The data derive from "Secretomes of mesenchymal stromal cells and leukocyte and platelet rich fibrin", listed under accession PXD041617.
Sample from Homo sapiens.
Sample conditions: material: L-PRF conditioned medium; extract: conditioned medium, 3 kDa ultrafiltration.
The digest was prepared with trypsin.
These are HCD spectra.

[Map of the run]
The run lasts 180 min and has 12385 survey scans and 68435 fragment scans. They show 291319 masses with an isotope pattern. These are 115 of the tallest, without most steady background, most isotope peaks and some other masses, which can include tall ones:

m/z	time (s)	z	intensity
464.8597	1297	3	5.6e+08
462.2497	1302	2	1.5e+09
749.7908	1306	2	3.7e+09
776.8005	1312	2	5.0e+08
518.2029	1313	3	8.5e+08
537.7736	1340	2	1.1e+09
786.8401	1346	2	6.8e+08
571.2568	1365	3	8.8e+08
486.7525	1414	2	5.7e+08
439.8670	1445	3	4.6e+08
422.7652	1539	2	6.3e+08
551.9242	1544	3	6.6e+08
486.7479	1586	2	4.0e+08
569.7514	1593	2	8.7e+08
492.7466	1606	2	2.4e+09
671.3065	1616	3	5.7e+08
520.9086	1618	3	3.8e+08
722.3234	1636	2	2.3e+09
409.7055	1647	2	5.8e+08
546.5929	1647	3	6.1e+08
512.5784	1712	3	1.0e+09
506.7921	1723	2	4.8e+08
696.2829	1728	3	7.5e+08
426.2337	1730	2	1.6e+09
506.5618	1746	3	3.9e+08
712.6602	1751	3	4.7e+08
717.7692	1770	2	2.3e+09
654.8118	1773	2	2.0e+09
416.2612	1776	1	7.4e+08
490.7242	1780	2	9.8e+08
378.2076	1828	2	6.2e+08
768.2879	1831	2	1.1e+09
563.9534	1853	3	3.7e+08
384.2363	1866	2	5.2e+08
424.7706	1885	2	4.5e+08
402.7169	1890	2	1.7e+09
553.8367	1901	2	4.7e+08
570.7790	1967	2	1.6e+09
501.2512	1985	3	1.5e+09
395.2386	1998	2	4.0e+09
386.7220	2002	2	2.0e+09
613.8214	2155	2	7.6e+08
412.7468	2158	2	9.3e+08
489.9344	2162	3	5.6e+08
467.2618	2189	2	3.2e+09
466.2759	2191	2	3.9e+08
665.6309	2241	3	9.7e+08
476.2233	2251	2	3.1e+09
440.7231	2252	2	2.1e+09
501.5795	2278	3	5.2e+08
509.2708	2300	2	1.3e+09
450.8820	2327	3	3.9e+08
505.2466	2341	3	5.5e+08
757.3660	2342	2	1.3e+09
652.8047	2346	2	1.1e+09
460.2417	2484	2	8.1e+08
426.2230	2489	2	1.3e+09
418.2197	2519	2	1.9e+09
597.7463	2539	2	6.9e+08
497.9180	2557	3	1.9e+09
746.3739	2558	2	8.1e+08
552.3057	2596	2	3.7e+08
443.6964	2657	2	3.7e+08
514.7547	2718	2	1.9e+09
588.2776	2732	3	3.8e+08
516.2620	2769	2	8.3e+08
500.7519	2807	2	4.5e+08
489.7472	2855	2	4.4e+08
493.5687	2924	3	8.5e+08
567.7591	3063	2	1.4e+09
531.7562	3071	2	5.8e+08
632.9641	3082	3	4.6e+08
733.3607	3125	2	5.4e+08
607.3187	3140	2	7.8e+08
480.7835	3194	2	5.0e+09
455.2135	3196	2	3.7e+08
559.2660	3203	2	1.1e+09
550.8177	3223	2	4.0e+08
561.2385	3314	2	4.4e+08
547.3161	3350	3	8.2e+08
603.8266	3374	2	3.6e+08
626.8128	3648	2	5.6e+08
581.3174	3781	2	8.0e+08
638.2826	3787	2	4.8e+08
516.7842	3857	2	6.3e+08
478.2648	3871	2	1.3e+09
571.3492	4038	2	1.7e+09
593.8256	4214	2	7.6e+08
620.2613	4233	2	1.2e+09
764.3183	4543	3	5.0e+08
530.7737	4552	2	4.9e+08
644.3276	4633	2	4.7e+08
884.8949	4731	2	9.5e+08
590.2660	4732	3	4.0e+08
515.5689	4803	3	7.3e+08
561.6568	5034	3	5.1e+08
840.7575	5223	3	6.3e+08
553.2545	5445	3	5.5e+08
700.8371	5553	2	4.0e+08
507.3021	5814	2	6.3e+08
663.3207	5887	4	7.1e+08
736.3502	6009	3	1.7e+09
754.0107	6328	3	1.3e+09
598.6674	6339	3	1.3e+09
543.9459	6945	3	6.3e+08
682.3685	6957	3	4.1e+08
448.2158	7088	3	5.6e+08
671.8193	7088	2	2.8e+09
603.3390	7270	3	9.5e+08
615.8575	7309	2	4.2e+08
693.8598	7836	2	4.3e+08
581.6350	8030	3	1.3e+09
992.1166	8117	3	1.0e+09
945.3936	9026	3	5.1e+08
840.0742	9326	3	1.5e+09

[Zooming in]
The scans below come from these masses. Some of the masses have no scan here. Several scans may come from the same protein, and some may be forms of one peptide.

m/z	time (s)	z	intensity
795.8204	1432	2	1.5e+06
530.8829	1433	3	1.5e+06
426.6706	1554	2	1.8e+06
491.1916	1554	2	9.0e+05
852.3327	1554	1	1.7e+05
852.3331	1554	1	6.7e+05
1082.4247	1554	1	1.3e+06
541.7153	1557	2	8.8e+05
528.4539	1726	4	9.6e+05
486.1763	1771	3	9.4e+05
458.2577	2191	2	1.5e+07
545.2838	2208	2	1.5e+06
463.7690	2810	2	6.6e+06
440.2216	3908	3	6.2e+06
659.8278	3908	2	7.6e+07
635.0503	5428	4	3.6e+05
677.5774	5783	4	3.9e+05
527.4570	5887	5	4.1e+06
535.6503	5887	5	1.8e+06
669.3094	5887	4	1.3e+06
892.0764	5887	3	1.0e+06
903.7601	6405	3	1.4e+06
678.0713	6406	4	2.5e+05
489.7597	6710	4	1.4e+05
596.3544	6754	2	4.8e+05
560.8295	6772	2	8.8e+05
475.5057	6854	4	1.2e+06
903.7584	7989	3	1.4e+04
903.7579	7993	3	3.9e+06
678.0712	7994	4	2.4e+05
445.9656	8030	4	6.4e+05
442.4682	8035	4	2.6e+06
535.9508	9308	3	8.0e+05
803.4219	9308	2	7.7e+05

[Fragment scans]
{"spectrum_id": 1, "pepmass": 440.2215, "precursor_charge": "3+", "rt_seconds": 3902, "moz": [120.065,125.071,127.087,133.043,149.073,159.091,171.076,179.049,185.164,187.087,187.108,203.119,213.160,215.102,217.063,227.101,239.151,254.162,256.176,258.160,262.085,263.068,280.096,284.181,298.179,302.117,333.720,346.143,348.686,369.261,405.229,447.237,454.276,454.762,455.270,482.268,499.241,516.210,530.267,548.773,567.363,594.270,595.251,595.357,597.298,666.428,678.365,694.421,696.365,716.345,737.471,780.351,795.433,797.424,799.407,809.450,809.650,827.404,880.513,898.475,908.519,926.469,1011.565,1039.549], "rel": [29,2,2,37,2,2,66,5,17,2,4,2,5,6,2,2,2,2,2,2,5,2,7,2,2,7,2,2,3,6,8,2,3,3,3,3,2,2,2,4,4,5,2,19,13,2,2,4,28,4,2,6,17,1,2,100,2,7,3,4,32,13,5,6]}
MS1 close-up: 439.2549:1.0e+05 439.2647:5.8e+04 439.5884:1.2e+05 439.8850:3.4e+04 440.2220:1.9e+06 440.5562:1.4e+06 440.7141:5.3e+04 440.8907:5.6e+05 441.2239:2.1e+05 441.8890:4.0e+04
Ions assigned: 120.07 = y1 +T, 280.10 = y2 +C[Carbamidomethyl], 213.16 = b2 +LV, 369.26 = b3 +R, 595.36 = b5 +PE, 298.18 = b5^2, 694.42 = b6 +V, 809.45 = b7 +D, 405.23 = b7^2, 908.52 = b8 +V, 454.76 = b8^2, 1039.55 = b9 +M, 262.09 = y2-H2O, 185.16 = a2, 567.36 = a5, 666.43 = a6, 1011.57 = a9, 187.11 = int(VD-CO), 215.10 = int(VD), 227.10 = int(PE), 254.16 = int(RP), 256.18 = int(VR), 346.14 = int(DVM), 482.27 = int(VRPE), 133.04 = imm(C(cam))
ID: LVRPEVDVMC[Carbamidomethyl]T [confident, 99%]

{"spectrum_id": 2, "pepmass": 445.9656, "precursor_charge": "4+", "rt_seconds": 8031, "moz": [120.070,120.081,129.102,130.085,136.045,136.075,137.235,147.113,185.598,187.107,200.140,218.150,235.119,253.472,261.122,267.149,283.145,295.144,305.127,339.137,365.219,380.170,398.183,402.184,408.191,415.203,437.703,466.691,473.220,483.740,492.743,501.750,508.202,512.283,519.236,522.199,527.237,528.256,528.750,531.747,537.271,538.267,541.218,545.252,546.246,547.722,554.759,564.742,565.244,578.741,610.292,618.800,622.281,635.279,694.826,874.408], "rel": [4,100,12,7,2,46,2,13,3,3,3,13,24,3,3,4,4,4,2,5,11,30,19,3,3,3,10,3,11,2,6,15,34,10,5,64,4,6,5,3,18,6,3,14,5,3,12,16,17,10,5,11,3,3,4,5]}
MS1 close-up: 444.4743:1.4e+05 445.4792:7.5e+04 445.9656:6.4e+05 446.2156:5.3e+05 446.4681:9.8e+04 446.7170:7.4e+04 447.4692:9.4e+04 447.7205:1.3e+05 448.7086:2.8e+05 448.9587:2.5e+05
Ions assigned: 147.11 = y1 +K, 218.15 = y2 +A, 365.22 = y3 +F, 512.28 = y4 +F, 501.75 = y8^2, 537.27 = y9^2 +A, 618.80 = y10^2 +Y, 235.12 = b2 +HP, 398.18 = b3 +Y, 545.25 = b4 +F, 522.20 = b8^2, 578.74 = b9^2 +L, 635.28 = b10^2 +L, 129.10 = y1-H2O, 130.09 = y1-NH3, 200.14 = y2-H2O, 492.74 = y8-H2O^2, 610.29 = y10-NH3^2, 380.17 = b3-H2O, 527.24 = b4-H2O, 261.12 = int(PY), 267.15 = int(FF-CO), 295.14 = int(FF), 408.19 = int(PYF), 120.08 = imm(F), 136.08 = imm(Y)
ID: HPYFYAPELLFFAK and a calcium ion in place of two protons (+37.947 Da), position not fixed by the fragments [probable, 90%]

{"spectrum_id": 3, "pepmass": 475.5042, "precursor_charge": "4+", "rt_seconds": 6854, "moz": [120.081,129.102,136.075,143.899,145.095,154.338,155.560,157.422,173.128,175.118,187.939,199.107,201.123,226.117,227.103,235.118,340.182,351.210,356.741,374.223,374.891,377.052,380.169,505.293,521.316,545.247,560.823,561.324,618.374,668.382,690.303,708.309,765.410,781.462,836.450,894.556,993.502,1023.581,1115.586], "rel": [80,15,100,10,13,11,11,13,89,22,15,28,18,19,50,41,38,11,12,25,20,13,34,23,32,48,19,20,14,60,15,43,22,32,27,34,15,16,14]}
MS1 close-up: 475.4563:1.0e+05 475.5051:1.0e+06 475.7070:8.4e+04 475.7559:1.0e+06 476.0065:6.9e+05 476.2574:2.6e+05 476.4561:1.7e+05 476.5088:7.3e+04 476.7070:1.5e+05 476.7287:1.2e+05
Against scan 2, this peptide measures about 118.15 Da heavier. The peaks in common include scan 2's b2 and b4. Shifted by that mass, divided by the ion's charge: that scan's y8^2 to 560.82 (y9^2 here).
Ions assigned: 175.12 = y1 +R, 521.32 = y4 +FAK, 668.38 = y5 +F, 781.46 = y6 +L, 894.56 = y7 +L, 1023.58 = y8 +E, 560.82 = y9^2 +P, 374.22 = y9^3, 235.12 = b2 +HP, 545.25 = b4 +YF, 708.31 = b5 +Y, 380.17 = b3-H2O, 690.30 = b5-H2O, 199.11 = int(PE-CO), 227.10 = int(PE), 340.18 = int(PEL), 120.08 = imm(F), 136.08 = imm(Y), 561.32 = y9^2 M+1
ID: HPYFYAPELLFFAKR [confident, 99%]

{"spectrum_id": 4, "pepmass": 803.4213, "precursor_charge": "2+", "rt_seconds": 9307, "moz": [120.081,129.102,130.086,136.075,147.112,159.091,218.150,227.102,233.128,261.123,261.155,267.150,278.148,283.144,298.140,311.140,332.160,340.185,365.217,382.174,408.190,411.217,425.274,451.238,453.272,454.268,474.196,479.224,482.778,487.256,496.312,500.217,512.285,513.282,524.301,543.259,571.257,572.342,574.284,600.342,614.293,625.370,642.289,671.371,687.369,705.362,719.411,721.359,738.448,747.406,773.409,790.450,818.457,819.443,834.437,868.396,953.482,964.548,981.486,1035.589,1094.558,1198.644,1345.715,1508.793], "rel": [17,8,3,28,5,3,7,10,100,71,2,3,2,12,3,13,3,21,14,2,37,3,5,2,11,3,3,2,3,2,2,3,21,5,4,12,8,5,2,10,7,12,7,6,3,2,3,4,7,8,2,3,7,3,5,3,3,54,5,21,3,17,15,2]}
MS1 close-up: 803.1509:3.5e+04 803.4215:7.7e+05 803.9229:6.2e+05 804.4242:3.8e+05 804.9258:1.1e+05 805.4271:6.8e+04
Against scan 2, the neutral mass is about 175.01 Da lighter. The peaks in common include scan 2's y1, y2, y3 and y4.
Ions assigned: 147.11 = y1 +K, 218.15 = y2 +A, 365.22 = y3 +F, 512.29 = y4 +F, 625.37 = y5 +L, 738.45 = y6 +L, 964.55 = y8 +PE, 482.78 = y8^2, 1035.59 = y9 +A, 1198.64 = y10 +Y, 1345.72 = y11 +F, 1508.79 = y12 +Y, 261.12 = b2 +PY, 408.19 = b3 +F, 571.26 = b4 +Y, 642.29 = b5 +A, 868.40 = b7 +PE, 981.49 = b8 +L, 1094.56 = b9 +L, 129.10 = y1-H2O, 130.09 = y1-NH3, 233.13 = a2, 543.26 = a4, 614.29 = a5, 227.10 = int(PE), 283.14 = int(YF-CO), 298.14 = int(APE), 311.14 = int(YF), 332.16 = int(YAP), 340.19 = int(PEL), 382.17 = int(FYA), 453.27 = int(PELL), 479.22 = int(FYAP), 600.34 = int(PELLF), 747.41 = int(PELLFF), 120.08 = imm(F), 136.08 = imm(Y)
ID: PYFYAPELLFFAK [confident, 99%]

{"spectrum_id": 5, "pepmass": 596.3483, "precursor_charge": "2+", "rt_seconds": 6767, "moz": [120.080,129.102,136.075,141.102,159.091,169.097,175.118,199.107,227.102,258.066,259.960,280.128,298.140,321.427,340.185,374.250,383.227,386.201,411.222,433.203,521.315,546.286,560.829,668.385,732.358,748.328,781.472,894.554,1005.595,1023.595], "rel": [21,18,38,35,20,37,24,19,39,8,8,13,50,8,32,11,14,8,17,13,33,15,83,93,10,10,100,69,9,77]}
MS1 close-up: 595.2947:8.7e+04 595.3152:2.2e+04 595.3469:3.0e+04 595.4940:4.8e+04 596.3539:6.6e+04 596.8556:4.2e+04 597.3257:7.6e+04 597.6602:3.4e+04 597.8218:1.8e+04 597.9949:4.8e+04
Relative to scan 3, this peptide measures about 707.31 Da lighter. Recurring here: scan 3's y1, y4, y5, y6, y7, y8 and y9^2.
Ions assigned: 175.12 = y1 +R, 374.25 = y3 +AK, 521.32 = y4 +F, 668.39 = y5 +F, 781.47 = y6 +L, 894.55 = y7 +L, 1023.60 = y8 +E, 560.83 = y9^2 +P, 169.10 = b2 +AP, 298.14 = b3 +E, 411.22 = b4 +L, 280.13 = b3-H2O, 141.10 = a2, 383.23 = a4, 199.11 = int(PE-CO), 227.10 = int(PE), 340.19 = int(PEL), 120.08 = imm(F)
ID: APELLFFAKR [confident, 99%]

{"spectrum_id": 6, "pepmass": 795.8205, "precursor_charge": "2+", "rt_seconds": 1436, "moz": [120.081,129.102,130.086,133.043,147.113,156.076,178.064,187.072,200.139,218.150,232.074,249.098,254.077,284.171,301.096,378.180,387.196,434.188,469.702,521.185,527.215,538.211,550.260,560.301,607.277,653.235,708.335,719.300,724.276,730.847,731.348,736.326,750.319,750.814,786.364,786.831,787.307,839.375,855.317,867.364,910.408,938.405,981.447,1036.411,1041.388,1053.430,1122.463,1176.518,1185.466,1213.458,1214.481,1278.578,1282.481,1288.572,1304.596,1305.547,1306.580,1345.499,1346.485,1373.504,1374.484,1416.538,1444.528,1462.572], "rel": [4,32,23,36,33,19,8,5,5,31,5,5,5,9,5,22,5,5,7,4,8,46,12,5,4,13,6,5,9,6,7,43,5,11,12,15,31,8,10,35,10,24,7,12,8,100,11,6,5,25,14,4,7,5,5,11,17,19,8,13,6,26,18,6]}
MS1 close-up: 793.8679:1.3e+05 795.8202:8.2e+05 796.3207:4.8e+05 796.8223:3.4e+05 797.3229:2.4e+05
Ions assigned: 147.11 = y1 +K, 218.15 = y2 +A, 378.18 = y3 +C[Carbamidomethyl], 538.21 = y4 +C[Carbamidomethyl], 653.24 = y5 +D, 724.28 = y6 +A, 855.32 = y7 +M, 1041.39 = y9 +GE, 521.19 = y9^2, 387.20 = b3 +RET, 550.26 = b4 +Y, 607.28 = b5 +G, 736.33 = b6 +E, 867.36 = b7 +M, 434.19 = b7^2, 938.41 = b8 +A, 469.70 = b8^2, 1053.43 = b9 +D, 527.22 = b9^2, 1213.46 = b10 +C[Carbamidomethyl], 1373.50 = b11 +C[Carbamidomethyl], 1444.53 = b12 +A, 129.10 = y1-H2O, 130.09 = y1-NH3, 200.14 = y2-H2O, 1416.54 = y12-H2O, 719.30 = b6-NH3, 1036.41 = b9-NH3, 708.34 = a6, 839.38 = a7, 910.41 = a8, 1185.47 = a10, 1345.50 = a11, 787.31 = p-NH3^2, 187.07 = int(GE), 232.07 = int(C[Carbamidomethyl]A), 133.04 = imm(C(cam))
ID: RETYGEMADC[Carbamidomethyl]C[Carbamidomethyl]AK [confident, 99%]

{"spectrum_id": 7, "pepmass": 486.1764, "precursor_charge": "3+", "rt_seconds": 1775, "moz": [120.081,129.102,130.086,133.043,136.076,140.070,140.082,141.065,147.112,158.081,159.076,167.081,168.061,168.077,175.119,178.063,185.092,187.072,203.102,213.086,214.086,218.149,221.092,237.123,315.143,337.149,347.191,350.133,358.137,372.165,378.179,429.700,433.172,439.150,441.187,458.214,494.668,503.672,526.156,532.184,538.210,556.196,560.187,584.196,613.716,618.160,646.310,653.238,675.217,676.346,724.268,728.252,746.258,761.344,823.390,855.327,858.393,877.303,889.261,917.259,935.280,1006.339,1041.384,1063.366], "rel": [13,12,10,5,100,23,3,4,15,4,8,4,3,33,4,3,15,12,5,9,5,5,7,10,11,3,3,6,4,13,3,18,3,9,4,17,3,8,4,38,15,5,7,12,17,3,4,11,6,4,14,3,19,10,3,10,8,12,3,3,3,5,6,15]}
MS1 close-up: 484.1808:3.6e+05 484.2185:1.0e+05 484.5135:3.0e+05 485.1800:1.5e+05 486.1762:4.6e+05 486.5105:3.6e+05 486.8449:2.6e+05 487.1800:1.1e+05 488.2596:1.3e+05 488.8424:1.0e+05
Compared with scan 6, this peptide measures about 134.12 Da lighter. The peaks in common include that scan's y1, y2, y3 and y4.
Ions assigned: 147.11 = y1 +K, 218.15 = y2 +A, 378.18 = y3 +C[Carbamidomethyl], 538.21 = y4 +C[Carbamidomethyl], 675.22 = y5 +D[Cation:Na], 746.26 = y6 +A, 877.30 = y7 +M, 439.15 = y7^2, 1006.34 = y8 +E, 503.67 = y8^2, 1063.37 = y9 +G, 532.18 = y9^2, 613.72 = y10^2 +Y, 129.10 = y1-H2O, 130.09 = y1-NH3, 728.25 = y6-H2O, 494.67 = y8-H2O^2, 213.09 = b2-H2O, 433.17 = b4-H2O, 203.10 = a2, 159.08 = int(GE-CO), 187.07 = int(GE), 221.09 = int(YG), 350.13 = int(YGE), 133.04 = imm(C(cam)), 136.08 = imm(Y)
ID: ETYGEMADC[Carbamidomethyl]C[Carbamidomethyl]AK with a sodium ion in place of a proton (+21.982 Da) (unlocalised) [probable, 90%]

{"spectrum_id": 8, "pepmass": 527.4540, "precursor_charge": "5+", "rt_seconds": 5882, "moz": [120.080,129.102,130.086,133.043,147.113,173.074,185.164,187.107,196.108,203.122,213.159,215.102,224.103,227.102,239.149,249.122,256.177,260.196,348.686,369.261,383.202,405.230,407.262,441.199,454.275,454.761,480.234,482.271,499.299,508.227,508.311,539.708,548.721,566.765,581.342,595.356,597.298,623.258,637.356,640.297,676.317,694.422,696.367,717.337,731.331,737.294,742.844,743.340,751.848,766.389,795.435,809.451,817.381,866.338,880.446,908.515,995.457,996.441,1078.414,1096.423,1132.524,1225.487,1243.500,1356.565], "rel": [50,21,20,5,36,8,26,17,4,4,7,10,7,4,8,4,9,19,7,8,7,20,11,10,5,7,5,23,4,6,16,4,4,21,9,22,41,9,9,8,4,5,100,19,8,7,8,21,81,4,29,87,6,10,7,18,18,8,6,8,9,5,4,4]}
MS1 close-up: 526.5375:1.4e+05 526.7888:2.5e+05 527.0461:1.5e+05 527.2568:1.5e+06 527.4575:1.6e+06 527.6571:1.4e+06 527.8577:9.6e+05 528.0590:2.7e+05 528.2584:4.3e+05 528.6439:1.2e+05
Ions assigned: none
ID: unidentified

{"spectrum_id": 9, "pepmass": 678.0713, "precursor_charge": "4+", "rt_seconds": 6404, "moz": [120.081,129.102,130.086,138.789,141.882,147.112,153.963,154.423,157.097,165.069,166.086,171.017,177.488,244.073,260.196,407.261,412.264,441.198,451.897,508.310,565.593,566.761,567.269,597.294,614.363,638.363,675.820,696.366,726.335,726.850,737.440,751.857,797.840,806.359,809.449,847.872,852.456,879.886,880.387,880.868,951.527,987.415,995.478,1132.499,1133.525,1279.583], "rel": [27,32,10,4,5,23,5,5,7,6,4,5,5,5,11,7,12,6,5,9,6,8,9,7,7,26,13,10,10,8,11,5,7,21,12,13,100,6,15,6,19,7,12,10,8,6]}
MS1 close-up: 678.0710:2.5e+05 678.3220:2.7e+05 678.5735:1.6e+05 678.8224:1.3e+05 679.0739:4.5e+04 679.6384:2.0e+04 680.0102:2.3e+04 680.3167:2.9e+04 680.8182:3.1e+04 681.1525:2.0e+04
Ions assigned: 147.11 = y1 +K, 260.20 = y2 +L, 407.26 = y3 +F, 508.31 = y4 +T, 995.48 = y8, 566.76 = y9^2 +H, 1279.58 = y10 +F, 675.82 = y11^2 +A, 726.34 = y12^2 +T, 806.36 = y13^2 +C[Carbamidomethyl], 879.89 = y14^2 +M[Oxidation], 157.10 = b1 +[Carbamyl]-L, 412.26 = b3 +VR, 638.36 = b5 +PE, 737.44 = b6 +V, 852.46 = b7 +D, 951.53 = b8 +V, 130.09 = y1-NH3, 797.84 = y13-NH3^2, 847.87 = y14-CH4SO^2, 129.10 = a1, 441.20 = int(PEVD), 120.08 = imm(F)
ID: [Carbamyl]-LVRPEVDVM[Oxidation]C[Carbamidomethyl]TAFHDNEETFLK [probable, 85%]

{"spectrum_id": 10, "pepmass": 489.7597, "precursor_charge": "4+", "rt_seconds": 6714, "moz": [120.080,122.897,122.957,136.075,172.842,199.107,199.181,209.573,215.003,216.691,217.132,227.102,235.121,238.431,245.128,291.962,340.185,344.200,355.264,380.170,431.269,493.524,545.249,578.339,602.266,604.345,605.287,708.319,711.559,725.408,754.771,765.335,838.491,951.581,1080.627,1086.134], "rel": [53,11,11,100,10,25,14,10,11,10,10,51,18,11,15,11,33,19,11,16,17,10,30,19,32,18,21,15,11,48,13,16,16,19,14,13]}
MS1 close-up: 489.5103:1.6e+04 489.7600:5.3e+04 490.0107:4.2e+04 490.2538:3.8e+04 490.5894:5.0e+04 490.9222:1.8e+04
Compared with scan 3, this peptide measures about 57.02 Da heavier. Shared peaks include scan 3's b2, b4 and b5. Moved by the same mass: that scan's y4 to 578.34, y5 to 725.41, y6 to 838.49, y7 to 951.58, y8 to 1080.63.
Ions assigned: 431.27 = y3 +AK[Carbamidomethyl]R, 578.34 = y4 +F, 725.41 = y5 +F, 838.49 = y6 +L, 951.58 = y7 +L, 1080.63 = y8 +E, 235.12 = b2 +HP, 545.25 = b4 +YF, 708.32 = b5 +Y, 380.17 = b3-H2O, 199.11 = int(PE-CO), 227.10 = int(PE), 340.19 = int(PEL), 120.08 = imm(F), 136.08 = imm(Y)
ID: HPYFYAPELLFFAK[Carbamidomethyl]R [likely, 70%]

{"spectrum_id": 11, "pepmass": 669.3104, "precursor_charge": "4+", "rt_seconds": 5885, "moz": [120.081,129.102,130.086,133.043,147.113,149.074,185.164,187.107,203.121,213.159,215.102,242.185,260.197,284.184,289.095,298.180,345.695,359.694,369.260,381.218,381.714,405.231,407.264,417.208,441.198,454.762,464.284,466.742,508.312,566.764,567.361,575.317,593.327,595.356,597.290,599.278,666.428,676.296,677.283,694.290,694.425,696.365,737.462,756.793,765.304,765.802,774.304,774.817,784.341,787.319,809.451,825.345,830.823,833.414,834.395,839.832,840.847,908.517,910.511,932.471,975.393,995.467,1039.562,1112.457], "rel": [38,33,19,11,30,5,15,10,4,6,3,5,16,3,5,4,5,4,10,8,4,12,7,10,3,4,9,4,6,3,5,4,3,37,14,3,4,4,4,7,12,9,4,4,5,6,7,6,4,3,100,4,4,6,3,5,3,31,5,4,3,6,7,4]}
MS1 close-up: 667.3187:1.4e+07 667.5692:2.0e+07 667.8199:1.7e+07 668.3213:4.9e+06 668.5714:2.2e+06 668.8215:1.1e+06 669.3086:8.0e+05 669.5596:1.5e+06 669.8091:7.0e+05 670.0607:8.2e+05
Against scan 1, this peptide measures about 1355.57 Da heavier. Shared peaks include that scan's b2, b3, b5, b5^2 and b6.
Ions assigned: 147.11 = y1 +K, 260.20 = y2 +L, 407.26 = y3 +F, 508.31 = y4 +T, 995.47 = y8, 566.76 = y9^2 +H, 213.16 = b2 +LV, 369.26 = b3 +R, 595.36 = b5 +PE, 298.18 = b5^2, 694.43 = b6 +V, 833.41 = b7 +D[Cation:Al], 417.21 = b7^2, 932.47 = b8 +V, 466.74 = b8^2, 129.10 = y1-H2O, 130.09 = y1-NH3, 242.19 = y2-H2O, 185.16 = a2, 567.36 = a5, 666.43 = a6, 120.08 = imm(F), 133.04 = imm(C(cam))
ID: LVRPEVDVMC[Carbamidomethyl]TAFHDNEETFLK, carrying an aluminium ion in place of three protons (+23.958 Da) at an undetermined site [probable, 90%]

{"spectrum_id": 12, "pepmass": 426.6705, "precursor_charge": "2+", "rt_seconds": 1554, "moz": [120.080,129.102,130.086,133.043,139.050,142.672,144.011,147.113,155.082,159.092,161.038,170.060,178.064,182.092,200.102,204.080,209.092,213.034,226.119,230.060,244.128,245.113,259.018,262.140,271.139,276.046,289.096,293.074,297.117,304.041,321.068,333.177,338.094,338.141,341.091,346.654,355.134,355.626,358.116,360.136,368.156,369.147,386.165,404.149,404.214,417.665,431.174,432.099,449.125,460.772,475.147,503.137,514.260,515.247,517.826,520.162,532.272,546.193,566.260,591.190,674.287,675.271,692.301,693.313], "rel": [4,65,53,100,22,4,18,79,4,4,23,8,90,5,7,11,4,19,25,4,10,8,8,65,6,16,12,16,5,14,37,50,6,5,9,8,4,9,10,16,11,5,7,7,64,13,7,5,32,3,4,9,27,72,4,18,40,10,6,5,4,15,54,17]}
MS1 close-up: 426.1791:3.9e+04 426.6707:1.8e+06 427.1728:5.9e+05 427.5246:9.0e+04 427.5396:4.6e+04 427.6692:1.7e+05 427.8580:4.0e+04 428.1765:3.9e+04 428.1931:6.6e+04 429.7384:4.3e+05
Ions assigned: 147.11 = y1 +K, 262.14 = y2 +D, 333.18 = y3 +A, 404.21 = y4 +A, 532.27 = y5 +Q, 692.30 = y6 +C[Carbamidomethyl], 346.65 = y6^2, 321.07 = b2 +C[Carbamidomethyl]C[Carbamidomethyl], 449.13 = b3 +Q, 520.16 = b4 +A, 129.10 = y1-H2O, 130.09 = y1-NH3, 244.13 = y2-H2O, 245.11 = y2-NH3, 514.26 = y5-H2O, 515.25 = y5-NH3, 674.29 = y6-H2O, 675.27 = y6-NH3, 338.14 = y6-NH3^2, 432.10 = b3-NH3, 503.14 = b4-NH3, 133.04 = a1, 293.07 = a2, 417.67 = p-H2O^2, 200.10 = int(QA), 271.14 = int(QAA), 289.10 = int(C[Carbamidomethyl]Q), 360.14 = int(C[Carbamidomethyl]QA), 386.17 = int(QAAD)
ID: C[Carbamidomethyl]C[Carbamidomethyl]QAADK [confident, 99%]

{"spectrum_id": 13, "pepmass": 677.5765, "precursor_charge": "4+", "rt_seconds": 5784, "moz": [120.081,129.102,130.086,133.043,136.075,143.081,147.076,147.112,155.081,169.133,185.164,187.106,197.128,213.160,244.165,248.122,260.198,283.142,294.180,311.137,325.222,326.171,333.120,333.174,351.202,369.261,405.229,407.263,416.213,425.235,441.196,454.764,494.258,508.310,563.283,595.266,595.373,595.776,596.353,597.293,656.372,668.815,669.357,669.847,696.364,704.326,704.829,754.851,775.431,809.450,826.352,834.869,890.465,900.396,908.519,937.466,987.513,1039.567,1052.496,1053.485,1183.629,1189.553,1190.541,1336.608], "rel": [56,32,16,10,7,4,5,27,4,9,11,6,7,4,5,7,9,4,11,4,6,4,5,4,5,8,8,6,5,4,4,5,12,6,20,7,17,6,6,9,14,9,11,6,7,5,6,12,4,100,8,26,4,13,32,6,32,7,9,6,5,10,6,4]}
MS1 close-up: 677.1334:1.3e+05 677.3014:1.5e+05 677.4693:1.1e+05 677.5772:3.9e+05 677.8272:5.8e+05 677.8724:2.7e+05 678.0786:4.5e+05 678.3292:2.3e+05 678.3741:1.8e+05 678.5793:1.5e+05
Ions assigned: 147.11 = y1 +K, 260.20 = y2 +L, 407.26 = y3 +F, 508.31 = y4 +T, 937.47 = y7 +NE[Carbamidomethyl]E, 1052.50 = y8 +D, 1189.55 = y9 +H, 1336.61 = y10 +F, 668.82 = y10^2, 704.33 = y11^2 +A, 754.85 = y12^2 +T, 834.87 = y13^2 +C[Carbamidomethyl], 900.40 = y14^2 +M, 213.16 = b2 +LV, 369.26 = b3 +R, 809.45 = b7, 405.23 = b7^2, 908.52 = b8 +V, 454.76 = b8^2, 1039.57 = b9 +M, 129.10 = y1-H2O, 130.09 = y1-NH3, 826.35 = y13-NH3^2, 185.16 = a2, 326.17 = int(PEV), 333.12 = int(C[Carbamidomethyl]TA), 441.20 = int(PEVD), 120.08 = imm(F), 133.04 = imm(C(cam)), 704.83 = y11^2 M+1
ID: LVRPEVDVMC[Carbamidomethyl]TAFHDNE[Carbamidomethyl]ETFLK [unlikely, 35%]; alternatively LVRPEVDVMC[Carbamidomethyl]TAFHDNEE[Carbamidomethyl]TFLK [unlikely, 35%]

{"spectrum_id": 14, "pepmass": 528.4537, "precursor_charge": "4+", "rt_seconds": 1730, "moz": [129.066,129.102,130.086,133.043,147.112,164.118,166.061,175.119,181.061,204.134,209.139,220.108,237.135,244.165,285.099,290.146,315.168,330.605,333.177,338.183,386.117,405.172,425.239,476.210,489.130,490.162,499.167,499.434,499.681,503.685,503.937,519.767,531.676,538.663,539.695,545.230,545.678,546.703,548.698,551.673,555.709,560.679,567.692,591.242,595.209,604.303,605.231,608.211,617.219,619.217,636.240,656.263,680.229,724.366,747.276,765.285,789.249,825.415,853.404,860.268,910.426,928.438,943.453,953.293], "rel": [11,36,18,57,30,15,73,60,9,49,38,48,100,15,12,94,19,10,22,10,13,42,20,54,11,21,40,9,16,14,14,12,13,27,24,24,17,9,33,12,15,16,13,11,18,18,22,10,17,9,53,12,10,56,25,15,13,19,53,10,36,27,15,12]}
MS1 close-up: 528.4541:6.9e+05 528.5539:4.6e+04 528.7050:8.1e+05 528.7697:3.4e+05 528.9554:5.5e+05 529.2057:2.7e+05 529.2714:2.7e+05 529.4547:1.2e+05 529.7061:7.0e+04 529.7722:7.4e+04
Ions assigned: none
ID: no reliable match

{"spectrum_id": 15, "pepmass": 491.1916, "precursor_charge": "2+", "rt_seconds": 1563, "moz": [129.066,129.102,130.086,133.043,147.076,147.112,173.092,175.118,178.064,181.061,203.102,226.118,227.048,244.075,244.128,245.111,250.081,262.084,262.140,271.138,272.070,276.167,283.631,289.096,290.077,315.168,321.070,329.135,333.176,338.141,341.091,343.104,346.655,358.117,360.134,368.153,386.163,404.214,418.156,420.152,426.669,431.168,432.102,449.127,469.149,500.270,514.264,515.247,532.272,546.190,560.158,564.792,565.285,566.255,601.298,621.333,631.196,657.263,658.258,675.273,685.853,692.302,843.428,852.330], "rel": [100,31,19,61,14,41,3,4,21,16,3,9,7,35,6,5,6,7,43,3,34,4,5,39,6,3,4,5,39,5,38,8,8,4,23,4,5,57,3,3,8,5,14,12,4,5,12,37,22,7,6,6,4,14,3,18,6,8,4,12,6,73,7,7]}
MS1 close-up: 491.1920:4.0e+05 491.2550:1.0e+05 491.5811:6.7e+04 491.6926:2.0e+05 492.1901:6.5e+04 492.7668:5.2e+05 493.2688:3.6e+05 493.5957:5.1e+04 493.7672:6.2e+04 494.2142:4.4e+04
Against scan 12, the neutral mass is about 129.04 Da heavier. The two peak together, so the shorter may have broken off the longer in the ion source. The peaks in common include that scan's y1, y2, y3, y4, y5, y6 and y6^2.
Ions assigned: 147.11 = y1 +K, 262.14 = y2 +D, 333.18 = y3 +A, 404.21 = y4 +A, 532.27 = y5 +Q, 692.30 = y6 +C[Carbamidomethyl], 346.66 = y6^2, 852.33 = y7 +C[Carbamidomethyl], 426.67 = y7^2, 290.08 = b2 +EC[Carbamidomethyl], 129.10 = y1-H2O, 130.09 = y1-NH3, 244.13 = y2-H2O, 245.11 = y2-NH3, 315.17 = y3-H2O, 514.26 = y5-H2O, 515.25 = y5-NH3, 675.27 = y6-NH3, 338.14 = y6-NH3^2, 418.16 = y7-NH3^2, 272.07 = b2-H2O, 432.10 = b3-H2O, 560.16 = b4-H2O, 631.20 = b5-H2O, 262.08 = a2, 271.14 = int(QAA), 289.10 = int(C[Carbamidomethyl]Q), 321.07 = int(C[Carbamidomethyl]C[Carbamidomethyl]), 360.13 = int(C[Carbamidomethyl]QA), 386.16 = int(QAAD), 431.17 = int(C[Carbamidomethyl]QAA), 449.13 = int(C[Carbamidomethyl]C[Carbamidomethyl]Q), 133.04 = imm(C(cam))
ID: EC[Carbamidomethyl]C[Carbamidomethyl]QAADK [confident, 99%]

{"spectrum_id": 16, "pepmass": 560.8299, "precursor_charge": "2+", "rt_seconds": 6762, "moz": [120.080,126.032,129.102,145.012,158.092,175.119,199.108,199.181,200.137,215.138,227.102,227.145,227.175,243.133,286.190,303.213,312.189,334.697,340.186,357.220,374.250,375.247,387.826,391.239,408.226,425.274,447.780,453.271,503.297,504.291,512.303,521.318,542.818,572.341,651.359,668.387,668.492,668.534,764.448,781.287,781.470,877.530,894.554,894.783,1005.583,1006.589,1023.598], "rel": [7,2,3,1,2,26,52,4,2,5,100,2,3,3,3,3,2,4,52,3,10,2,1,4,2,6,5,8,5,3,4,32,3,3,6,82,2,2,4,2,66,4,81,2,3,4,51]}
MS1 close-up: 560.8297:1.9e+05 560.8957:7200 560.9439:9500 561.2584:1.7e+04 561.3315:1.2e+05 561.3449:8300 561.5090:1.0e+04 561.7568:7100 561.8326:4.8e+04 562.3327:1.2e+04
Against scan 5, this peptide measures about 71.04 Da lighter. Shared peaks include scan 5's y1, y3, y4, y5, y6, y7 and y8. Moved by the same mass: that scan's b3 to 227.10 (b2 here), b4 to 340.19 (b3 here).
Ions assigned: 175.12 = y1 +R, 303.21 = y2 +K, 374.25 = y3 +A, 521.32 = y4 +F, 668.39 = y5 +F, 334.70 = y5^2, 781.47 = y6 +L, 391.24 = y6^2, 894.55 = y7 +L, 447.78 = y7^2, 1023.60 = y8 +E, 512.30 = y8^2, 227.10 = b2 +PE, 340.19 = b3 +L, 453.27 = b4 +L, 158.09 = y1-NH3, 286.19 = y2-NH3, 357.22 = y3-NH3, 504.29 = y4-NH3, 651.36 = y5-NH3, 764.45 = y6-NH3, 877.53 = y7-NH3, 1005.58 = y8-H2O, 503.30 = y8-H2O^2, 199.11 = a2, 312.19 = a3, 425.27 = a4, 199.18 = int(LL-CO), 200.14 = int(AK), 215.14 = int(EL-CO), 227.18 = int(LL), 243.13 = int(EL), 408.23 = int(LFF), 120.08 = imm(F)
ID: PELLFFAKR [confident, 99%]

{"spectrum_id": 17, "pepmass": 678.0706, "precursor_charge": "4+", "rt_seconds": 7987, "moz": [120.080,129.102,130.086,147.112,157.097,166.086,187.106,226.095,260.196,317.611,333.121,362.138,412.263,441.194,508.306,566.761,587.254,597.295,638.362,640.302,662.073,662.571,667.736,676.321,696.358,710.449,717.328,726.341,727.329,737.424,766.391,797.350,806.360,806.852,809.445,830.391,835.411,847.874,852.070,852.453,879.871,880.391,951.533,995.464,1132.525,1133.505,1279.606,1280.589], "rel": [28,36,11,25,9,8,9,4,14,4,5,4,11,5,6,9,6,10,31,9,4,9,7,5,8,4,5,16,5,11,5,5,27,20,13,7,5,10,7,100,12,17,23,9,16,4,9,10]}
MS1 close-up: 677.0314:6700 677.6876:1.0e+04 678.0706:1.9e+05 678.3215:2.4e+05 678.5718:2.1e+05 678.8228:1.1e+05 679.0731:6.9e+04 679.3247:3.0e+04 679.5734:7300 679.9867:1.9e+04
Same precursor as scan 9, but 26 min later. The peaks in common include that scan's y2, y4, y8, y9^2, y10, y12^2, y13^2 and y14^2.
Ions assigned: 147.11 = y1 +K, 260.20 = y2 +L, 508.31 = y4 +TF, 766.39 = y6 +EE, 995.46 = y8 +DN, 1132.53 = y9 +H, 566.76 = y9^2, 1279.61 = y10 +F, 640.30 = y10^2, 726.34 = y12^2 +TA, 806.36 = y13^2 +C[Carbamidomethyl], 879.87 = y14^2 +M[Oxidation], 157.10 = b1 +[Carbamyl]-L, 412.26 = b3 +VR, 638.36 = b5 +PE, 737.42 = b6 +V, 852.45 = b7 +D, 951.53 = b8 +V, 130.09 = y1-NH3, 717.33 = y12-H2O^2, 797.35 = y13-H2O^2, 847.87 = y14-CH4SO^2, 129.10 = a1, 662.07 = p-CH4SO^4, 333.12 = int(C[Carbamidomethyl]TA), 362.14 = int(DVM[Oxidation]), 441.19 = int(PEVD), 120.08 = imm(F)
ID: [Carbamyl]-LVRPEVDVM[Oxidation]C[Carbamidomethyl]TAFHDNEETFLK [probable, 85%]

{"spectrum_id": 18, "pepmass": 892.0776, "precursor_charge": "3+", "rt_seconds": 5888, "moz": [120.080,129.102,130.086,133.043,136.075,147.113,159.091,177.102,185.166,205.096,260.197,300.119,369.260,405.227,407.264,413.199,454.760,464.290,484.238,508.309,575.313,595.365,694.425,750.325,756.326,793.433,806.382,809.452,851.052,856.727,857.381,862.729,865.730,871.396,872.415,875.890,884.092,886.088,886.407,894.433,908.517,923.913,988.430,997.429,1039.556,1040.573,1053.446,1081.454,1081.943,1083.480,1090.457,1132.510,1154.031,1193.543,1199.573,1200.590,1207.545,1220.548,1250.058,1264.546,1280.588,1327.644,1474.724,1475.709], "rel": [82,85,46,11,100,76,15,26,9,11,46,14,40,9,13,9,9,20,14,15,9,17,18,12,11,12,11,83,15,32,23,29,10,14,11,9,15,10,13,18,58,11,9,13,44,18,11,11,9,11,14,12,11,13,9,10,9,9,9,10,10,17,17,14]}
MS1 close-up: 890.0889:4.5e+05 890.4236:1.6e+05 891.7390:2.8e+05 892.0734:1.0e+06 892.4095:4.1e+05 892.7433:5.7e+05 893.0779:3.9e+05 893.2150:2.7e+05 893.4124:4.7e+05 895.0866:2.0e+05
Same neutral mass as scan 11, at another charge and at about the same time. A modification may sit on another residue here, which would move the fragments between the two sites. Shared peaks include that scan's b3, b5, b6, y1, y2, y3 and y4.
Ions assigned: 147.11 = y1 +K, 260.20 = y2 +L, 407.26 = y3 +F, 508.31 = y4 +T, 369.26 = b3 +LVR, 595.37 = b5 +PE, 694.43 = b6 +V, 809.45 = b7 +D, 405.23 = b7^2, 908.52 = b8 +V, 454.76 = b8^2, 1039.56 = b9 +M, 1199.57 = b10 +C[Carbamidomethyl], 1264.55 = b21^2, 129.10 = y1-H2O, 130.09 = y1-NH3, 185.17 = a2, 886.09 = p-H2O^3, 886.41 = p-NH3^3, 120.08 = imm(F), 133.04 = imm(C(cam))
ID: LVRPEVDVMC[Carbamidomethyl]TAFHDNEETFLK + an aluminium ion in place of three protons (+23.958 Da) (site open) [probable, 90%]

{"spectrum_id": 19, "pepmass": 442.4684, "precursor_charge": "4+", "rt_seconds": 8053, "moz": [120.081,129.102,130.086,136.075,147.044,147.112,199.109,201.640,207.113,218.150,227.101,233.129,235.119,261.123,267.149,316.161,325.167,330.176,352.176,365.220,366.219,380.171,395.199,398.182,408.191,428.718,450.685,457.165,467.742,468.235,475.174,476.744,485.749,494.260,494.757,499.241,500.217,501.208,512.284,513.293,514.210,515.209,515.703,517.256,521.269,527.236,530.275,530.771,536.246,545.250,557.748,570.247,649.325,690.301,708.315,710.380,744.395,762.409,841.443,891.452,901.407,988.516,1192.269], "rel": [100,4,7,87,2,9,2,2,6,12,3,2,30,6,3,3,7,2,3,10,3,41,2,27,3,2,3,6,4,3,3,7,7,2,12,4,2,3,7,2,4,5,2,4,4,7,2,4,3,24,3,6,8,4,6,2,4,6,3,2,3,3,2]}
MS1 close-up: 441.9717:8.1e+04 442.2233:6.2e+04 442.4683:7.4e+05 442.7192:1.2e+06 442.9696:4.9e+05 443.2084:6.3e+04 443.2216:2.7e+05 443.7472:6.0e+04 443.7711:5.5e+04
Ions assigned: none
ID: unidentified

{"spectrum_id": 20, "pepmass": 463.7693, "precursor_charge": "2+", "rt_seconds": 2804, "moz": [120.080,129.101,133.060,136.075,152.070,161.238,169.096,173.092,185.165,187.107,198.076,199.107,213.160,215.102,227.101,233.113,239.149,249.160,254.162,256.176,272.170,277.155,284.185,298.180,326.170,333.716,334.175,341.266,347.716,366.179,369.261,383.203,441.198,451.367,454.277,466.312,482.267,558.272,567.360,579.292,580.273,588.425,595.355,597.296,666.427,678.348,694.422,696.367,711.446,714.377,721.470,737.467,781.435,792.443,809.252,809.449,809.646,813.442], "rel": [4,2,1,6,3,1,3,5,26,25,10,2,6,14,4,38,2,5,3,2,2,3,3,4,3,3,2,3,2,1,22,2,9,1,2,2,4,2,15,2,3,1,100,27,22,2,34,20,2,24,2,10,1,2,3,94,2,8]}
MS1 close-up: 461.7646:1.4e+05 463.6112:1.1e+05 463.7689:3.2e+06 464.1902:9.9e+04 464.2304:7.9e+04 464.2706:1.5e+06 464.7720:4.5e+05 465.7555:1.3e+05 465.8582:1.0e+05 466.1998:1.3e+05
Relative to scan 1, the neutral mass is about 392.12 Da lighter. Recurring here: that scan's b2, b3, b5, b5^2, b6 and b7.
Ions assigned: 233.11 = y2 +DV, 558.27 = y5 +PEV, 714.38 = y6 +R, 813.44 = y7 +V, 213.16 = b2 +LV, 369.26 = b3 +R, 466.31 = b4 +P, 595.36 = b5 +E, 298.18 = b5^2, 694.42 = b6 +V, 347.72 = b6^2, 809.45 = b7 +D, 215.10 = y2-H2O, 696.37 = y6-H2O, 185.17 = a2, 341.27 = a3, 567.36 = a5, 666.43 = a6, 199.11 = int(PE-CO), 227.10 = int(PE), 254.16 = int(RP), 256.18 = int(VR), 326.17 = int(PEV), 383.20 = int(RPE), 441.20 = int(PEVD)
ID: LVRPEVDV [confident, 99%]

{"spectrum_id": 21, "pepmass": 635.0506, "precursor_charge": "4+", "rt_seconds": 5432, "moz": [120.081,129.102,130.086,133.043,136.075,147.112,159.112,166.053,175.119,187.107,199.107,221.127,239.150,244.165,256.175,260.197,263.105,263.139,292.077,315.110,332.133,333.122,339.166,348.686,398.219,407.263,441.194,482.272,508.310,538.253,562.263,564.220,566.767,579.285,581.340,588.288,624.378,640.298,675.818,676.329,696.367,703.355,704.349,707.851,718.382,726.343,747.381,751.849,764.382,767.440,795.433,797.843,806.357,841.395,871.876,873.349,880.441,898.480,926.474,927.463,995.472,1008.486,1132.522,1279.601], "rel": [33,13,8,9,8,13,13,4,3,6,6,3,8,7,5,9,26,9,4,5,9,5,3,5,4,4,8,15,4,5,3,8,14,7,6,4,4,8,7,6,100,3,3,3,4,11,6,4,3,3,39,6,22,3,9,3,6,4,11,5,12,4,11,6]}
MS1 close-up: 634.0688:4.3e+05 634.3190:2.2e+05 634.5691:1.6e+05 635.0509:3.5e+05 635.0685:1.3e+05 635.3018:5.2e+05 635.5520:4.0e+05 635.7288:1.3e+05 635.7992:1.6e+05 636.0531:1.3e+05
Relative to scan 18, this peptide measures about 137.04 Da lighter. Shared peaks include scan 18's y1, y2, y3 and y4.
Ions assigned: 147.11 = y1 +K, 260.20 = y2 +L, 407.26 = y3 +F, 508.31 = y4 +T, 880.44 = y7 +NEE, 995.47 = y8 +D, 1132.52 = y9 +H, 566.77 = y9^2, 1279.60 = y10 +F, 640.30 = y10^2, 675.82 = y11^2 +A, 726.34 = y12^2 +T, 806.36 = y13^2 +C[Carbamidomethyl], 871.88 = y14^2 +M, 256.18 = b2 +VR, 482.27 = b4 +PE, 581.34 = b5 +V, 696.37 = b6 +D, 348.69 = b6^2, 795.43 = b7 +V, 398.22 = b7^2, 926.47 = b8 +M, 129.10 = y1-H2O, 130.09 = y1-NH3, 797.84 = y13-NH3^2, 239.15 = b2-NH3, 120.08 = b2-NH3^2, 767.44 = a7, 898.48 = a8, 292.08 = int(MC[Carbamidomethyl]), 315.11 = int(C[Carbamidomethyl]TA-H2O), 333.12 = int(C[Carbamidomethyl]TA), 441.19 = int(PEVD), 133.04 = imm(C(cam))
ID: VRPEVDVMC[Carbamidomethyl]TAFHDNEETFLK [confident, 99%]

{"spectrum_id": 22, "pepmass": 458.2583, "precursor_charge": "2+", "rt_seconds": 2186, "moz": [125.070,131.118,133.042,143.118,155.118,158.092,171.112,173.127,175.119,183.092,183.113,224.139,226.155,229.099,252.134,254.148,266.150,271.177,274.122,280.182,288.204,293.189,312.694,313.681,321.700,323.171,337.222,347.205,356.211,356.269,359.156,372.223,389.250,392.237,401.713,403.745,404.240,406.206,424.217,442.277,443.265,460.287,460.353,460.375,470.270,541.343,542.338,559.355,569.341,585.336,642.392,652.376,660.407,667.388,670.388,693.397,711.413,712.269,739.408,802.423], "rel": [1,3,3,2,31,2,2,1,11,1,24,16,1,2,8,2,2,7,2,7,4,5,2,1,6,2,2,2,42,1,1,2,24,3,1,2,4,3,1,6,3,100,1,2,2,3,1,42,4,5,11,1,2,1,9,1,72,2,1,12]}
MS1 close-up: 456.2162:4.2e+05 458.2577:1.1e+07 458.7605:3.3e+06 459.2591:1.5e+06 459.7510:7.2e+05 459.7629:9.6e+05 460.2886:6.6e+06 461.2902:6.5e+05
Ions assigned: 175.12 = y1 +R, 288.20 = y2 +L, 389.25 = y3 +T, 460.29 = y4 +A, 559.36 = y5 +V, 280.18 = y5^2, 642.39 = y6 +T[Dehydrated], 321.70 = y6^2, 802.42 = y7 +C[Carbamidomethyl], 401.71 = y7^2, 274.12 = b2 +LC[Carbamidomethyl], 158.09 = y1-NH3, 271.18 = y2-NH3, 372.22 = y3-NH3, 442.28 = y4-H2O, 443.27 = y4-NH3, 541.34 = y5-H2O, 312.69 = y6-H2O^2, 143.12 = int(VA-CO), 155.12 = int(T[Dehydrated]V-CO), 171.11 = int(VA), 183.11 = int(T[Dehydrated]V), 254.15 = int(T[Dehydrated]VA), 133.04 = imm(C(cam))
ID: LC[Carbamidomethyl]T[Dehydrated]VATLR [probable, 90%]

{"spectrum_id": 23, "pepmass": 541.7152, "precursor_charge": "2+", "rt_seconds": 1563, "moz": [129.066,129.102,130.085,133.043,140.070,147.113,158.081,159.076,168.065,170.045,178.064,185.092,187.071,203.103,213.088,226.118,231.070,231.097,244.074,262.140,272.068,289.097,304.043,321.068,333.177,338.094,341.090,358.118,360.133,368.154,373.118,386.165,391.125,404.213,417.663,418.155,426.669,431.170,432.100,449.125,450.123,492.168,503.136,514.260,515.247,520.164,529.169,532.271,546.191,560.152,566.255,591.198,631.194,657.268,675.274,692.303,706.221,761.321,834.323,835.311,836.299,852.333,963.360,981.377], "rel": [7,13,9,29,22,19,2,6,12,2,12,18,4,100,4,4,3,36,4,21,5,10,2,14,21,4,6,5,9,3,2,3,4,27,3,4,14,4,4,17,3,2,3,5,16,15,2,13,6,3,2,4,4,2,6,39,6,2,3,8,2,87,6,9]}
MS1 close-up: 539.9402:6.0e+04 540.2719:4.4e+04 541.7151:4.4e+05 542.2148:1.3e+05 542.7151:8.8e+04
Relative to scan 15, this peptide measures about 101.05 Da heavier. Recurring here: that scan's y1, y2, y3, y4, y5, y6, y7 and y7^2. Shifted by that mass: that scan's b2 to 391.13 (b3 here).
Ions assigned: 147.11 = y1 +K, 262.14 = y2 +D, 333.18 = y3 +A, 404.21 = y4 +A, 532.27 = y5 +Q, 692.30 = y6 +C[Carbamidomethyl], 852.33 = y7 +C[Carbamidomethyl], 426.67 = y7^2, 981.38 = y8 +E, 231.10 = b2 +TE, 391.13 = b3 +C[Carbamidomethyl], 129.10 = y1-H2O, 130.09 = y1-NH3, 514.26 = y5-H2O, 515.25 = y5-NH3, 675.27 = y6-NH3, 834.32 = y7-H2O, 835.31 = y7-NH3, 417.66 = y7-H2O^2, 418.16 = y7-NH3^2, 963.36 = y8-H2O, 213.09 = b2-H2O, 373.12 = b3-H2O, 203.10 = a2, 159.08 = int(AD-CO), 187.07 = int(AD), 289.10 = int(C[Carbamidomethyl]Q), 321.07 = int(C[Carbamidomethyl]C[Carbamidomethyl]), 360.13 = int(C[Carbamidomethyl]QA), 386.17 = int(QAAD), 431.17 = int(C[Carbamidomethyl]QAA), 449.13 = int(C[Carbamidomethyl]C[Carbamidomethyl]Q), 520.16 = int(C[Carbamidomethyl]C[Carbamidomethyl]QA), 133.04 = imm(C(cam))
ID: TEC[Carbamidomethyl]C[Carbamidomethyl]QAADK [confident, 99%]

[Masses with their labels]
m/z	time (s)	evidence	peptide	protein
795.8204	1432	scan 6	RETYGEMADC[Carbamidomethyl]C[Carbamidomethyl]AK	ALB
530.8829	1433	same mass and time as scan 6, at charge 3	RETYGEMADC[Carbamidomethyl]C[Carbamidomethyl]AK	ALB
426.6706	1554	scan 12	C[Carbamidomethyl]C[Carbamidomethyl]QAADK	ALB
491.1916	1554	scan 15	EC[Carbamidomethyl]C[Carbamidomethyl]QAADK	ALB
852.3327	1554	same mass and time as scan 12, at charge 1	C[Carbamidomethyl]C[Carbamidomethyl]QAADK	ALB
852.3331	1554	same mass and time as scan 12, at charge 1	C[Carbamidomethyl]C[Carbamidomethyl]QAADK	ALB
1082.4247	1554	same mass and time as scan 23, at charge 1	TEC[Carbamidomethyl]C[Carbamidomethyl]QAADK	ALB
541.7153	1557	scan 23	TEC[Carbamidomethyl]C[Carbamidomethyl]QAADK	ALB
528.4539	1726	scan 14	unknown	-
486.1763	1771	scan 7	ETYGEMADC[Carbamidomethyl]C[Carbamidomethyl]AK, carrying a sodium ion in place of a proton (+21.982 Da) at an undetermined site	ALB
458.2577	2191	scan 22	LC[Carbamidomethyl]T[Dehydrated]VATLR	ALB
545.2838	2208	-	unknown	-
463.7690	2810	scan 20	LVRPEVDV	ALB
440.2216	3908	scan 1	LVRPEVDVMC[Carbamidomethyl]T	ALB
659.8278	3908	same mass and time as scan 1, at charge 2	LVRPEVDVMC[Carbamidomethyl]T	ALB
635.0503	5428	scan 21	VRPEVDVMC[Carbamidomethyl]TAFHDNEETFLK	ALB
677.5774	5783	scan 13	LVRPEVDVMC[Carbamidomethyl]TAFHDNE[Carbamidomethyl]ETFLK (only a guess)	ALB, if the peptide is right
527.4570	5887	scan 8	unknown	-
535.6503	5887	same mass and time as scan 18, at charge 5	LVRPEVDVMC[Carbamidomethyl]TAFHDNEETFLK and an aluminium ion in place of three protons (+23.958 Da), position not fixed by the fragments	ALB
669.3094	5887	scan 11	LVRPEVDVMC[Carbamidomethyl]TAFHDNEETFLK with an aluminium ion in place of three protons (+23.958 Da) (unlocalised)	ALB
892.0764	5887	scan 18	LVRPEVDVMC[Carbamidomethyl]TAFHDNEETFLK with an aluminium ion in place of three protons (+23.958 Da); the site is not settled	ALB
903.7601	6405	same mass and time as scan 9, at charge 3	[Carbamyl]-LVRPEVDVM[Oxidation]C[Carbamidomethyl]TAFHDNEETFLK	ALB
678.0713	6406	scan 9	[Carbamyl]-LVRPEVDVM[Oxidation]C[Carbamidomethyl]TAFHDNEETFLK	ALB
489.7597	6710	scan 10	HPYFYAPELLFFAK[Carbamidomethyl]R (uncertain)	ALB, if the peptide is right
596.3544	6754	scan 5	APELLFFAKR	ALB
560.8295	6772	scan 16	PELLFFAKR	ALB
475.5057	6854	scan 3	HPYFYAPELLFFAKR	ALB
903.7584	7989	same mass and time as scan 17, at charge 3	[Carbamyl]-LVRPEVDVM[Oxidation]C[Carbamidomethyl]TAFHDNEETFLK	ALB
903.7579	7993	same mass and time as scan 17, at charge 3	[Carbamyl]-LVRPEVDVM[Oxidation]C[Carbamidomethyl]TAFHDNEETFLK	ALB
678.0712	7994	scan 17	[Carbamyl]-LVRPEVDVM[Oxidation]C[Carbamidomethyl]TAFHDNEETFLK	ALB
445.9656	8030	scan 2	HPYFYAPELLFFAK plus a calcium ion in place of two protons (+37.947 Da), site not determined	ALB
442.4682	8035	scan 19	unknown	-
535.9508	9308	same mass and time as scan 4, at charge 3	PYFYAPELLFFAK	ALB
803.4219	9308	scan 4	PYFYAPELLFFAK	ALB

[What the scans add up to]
- Scans 1, 2, 3, 4, 5, 6, 7, 9, 11, 12, 15, 16, 17, 18, 20, 21, 22 and 23: 15 peptides of Albumin (ALB, P02768). These scans cover residues 98-117, 139-160, 170-184 and 190-198 of its 609 residues. Scans 10 and 13 may belong here too.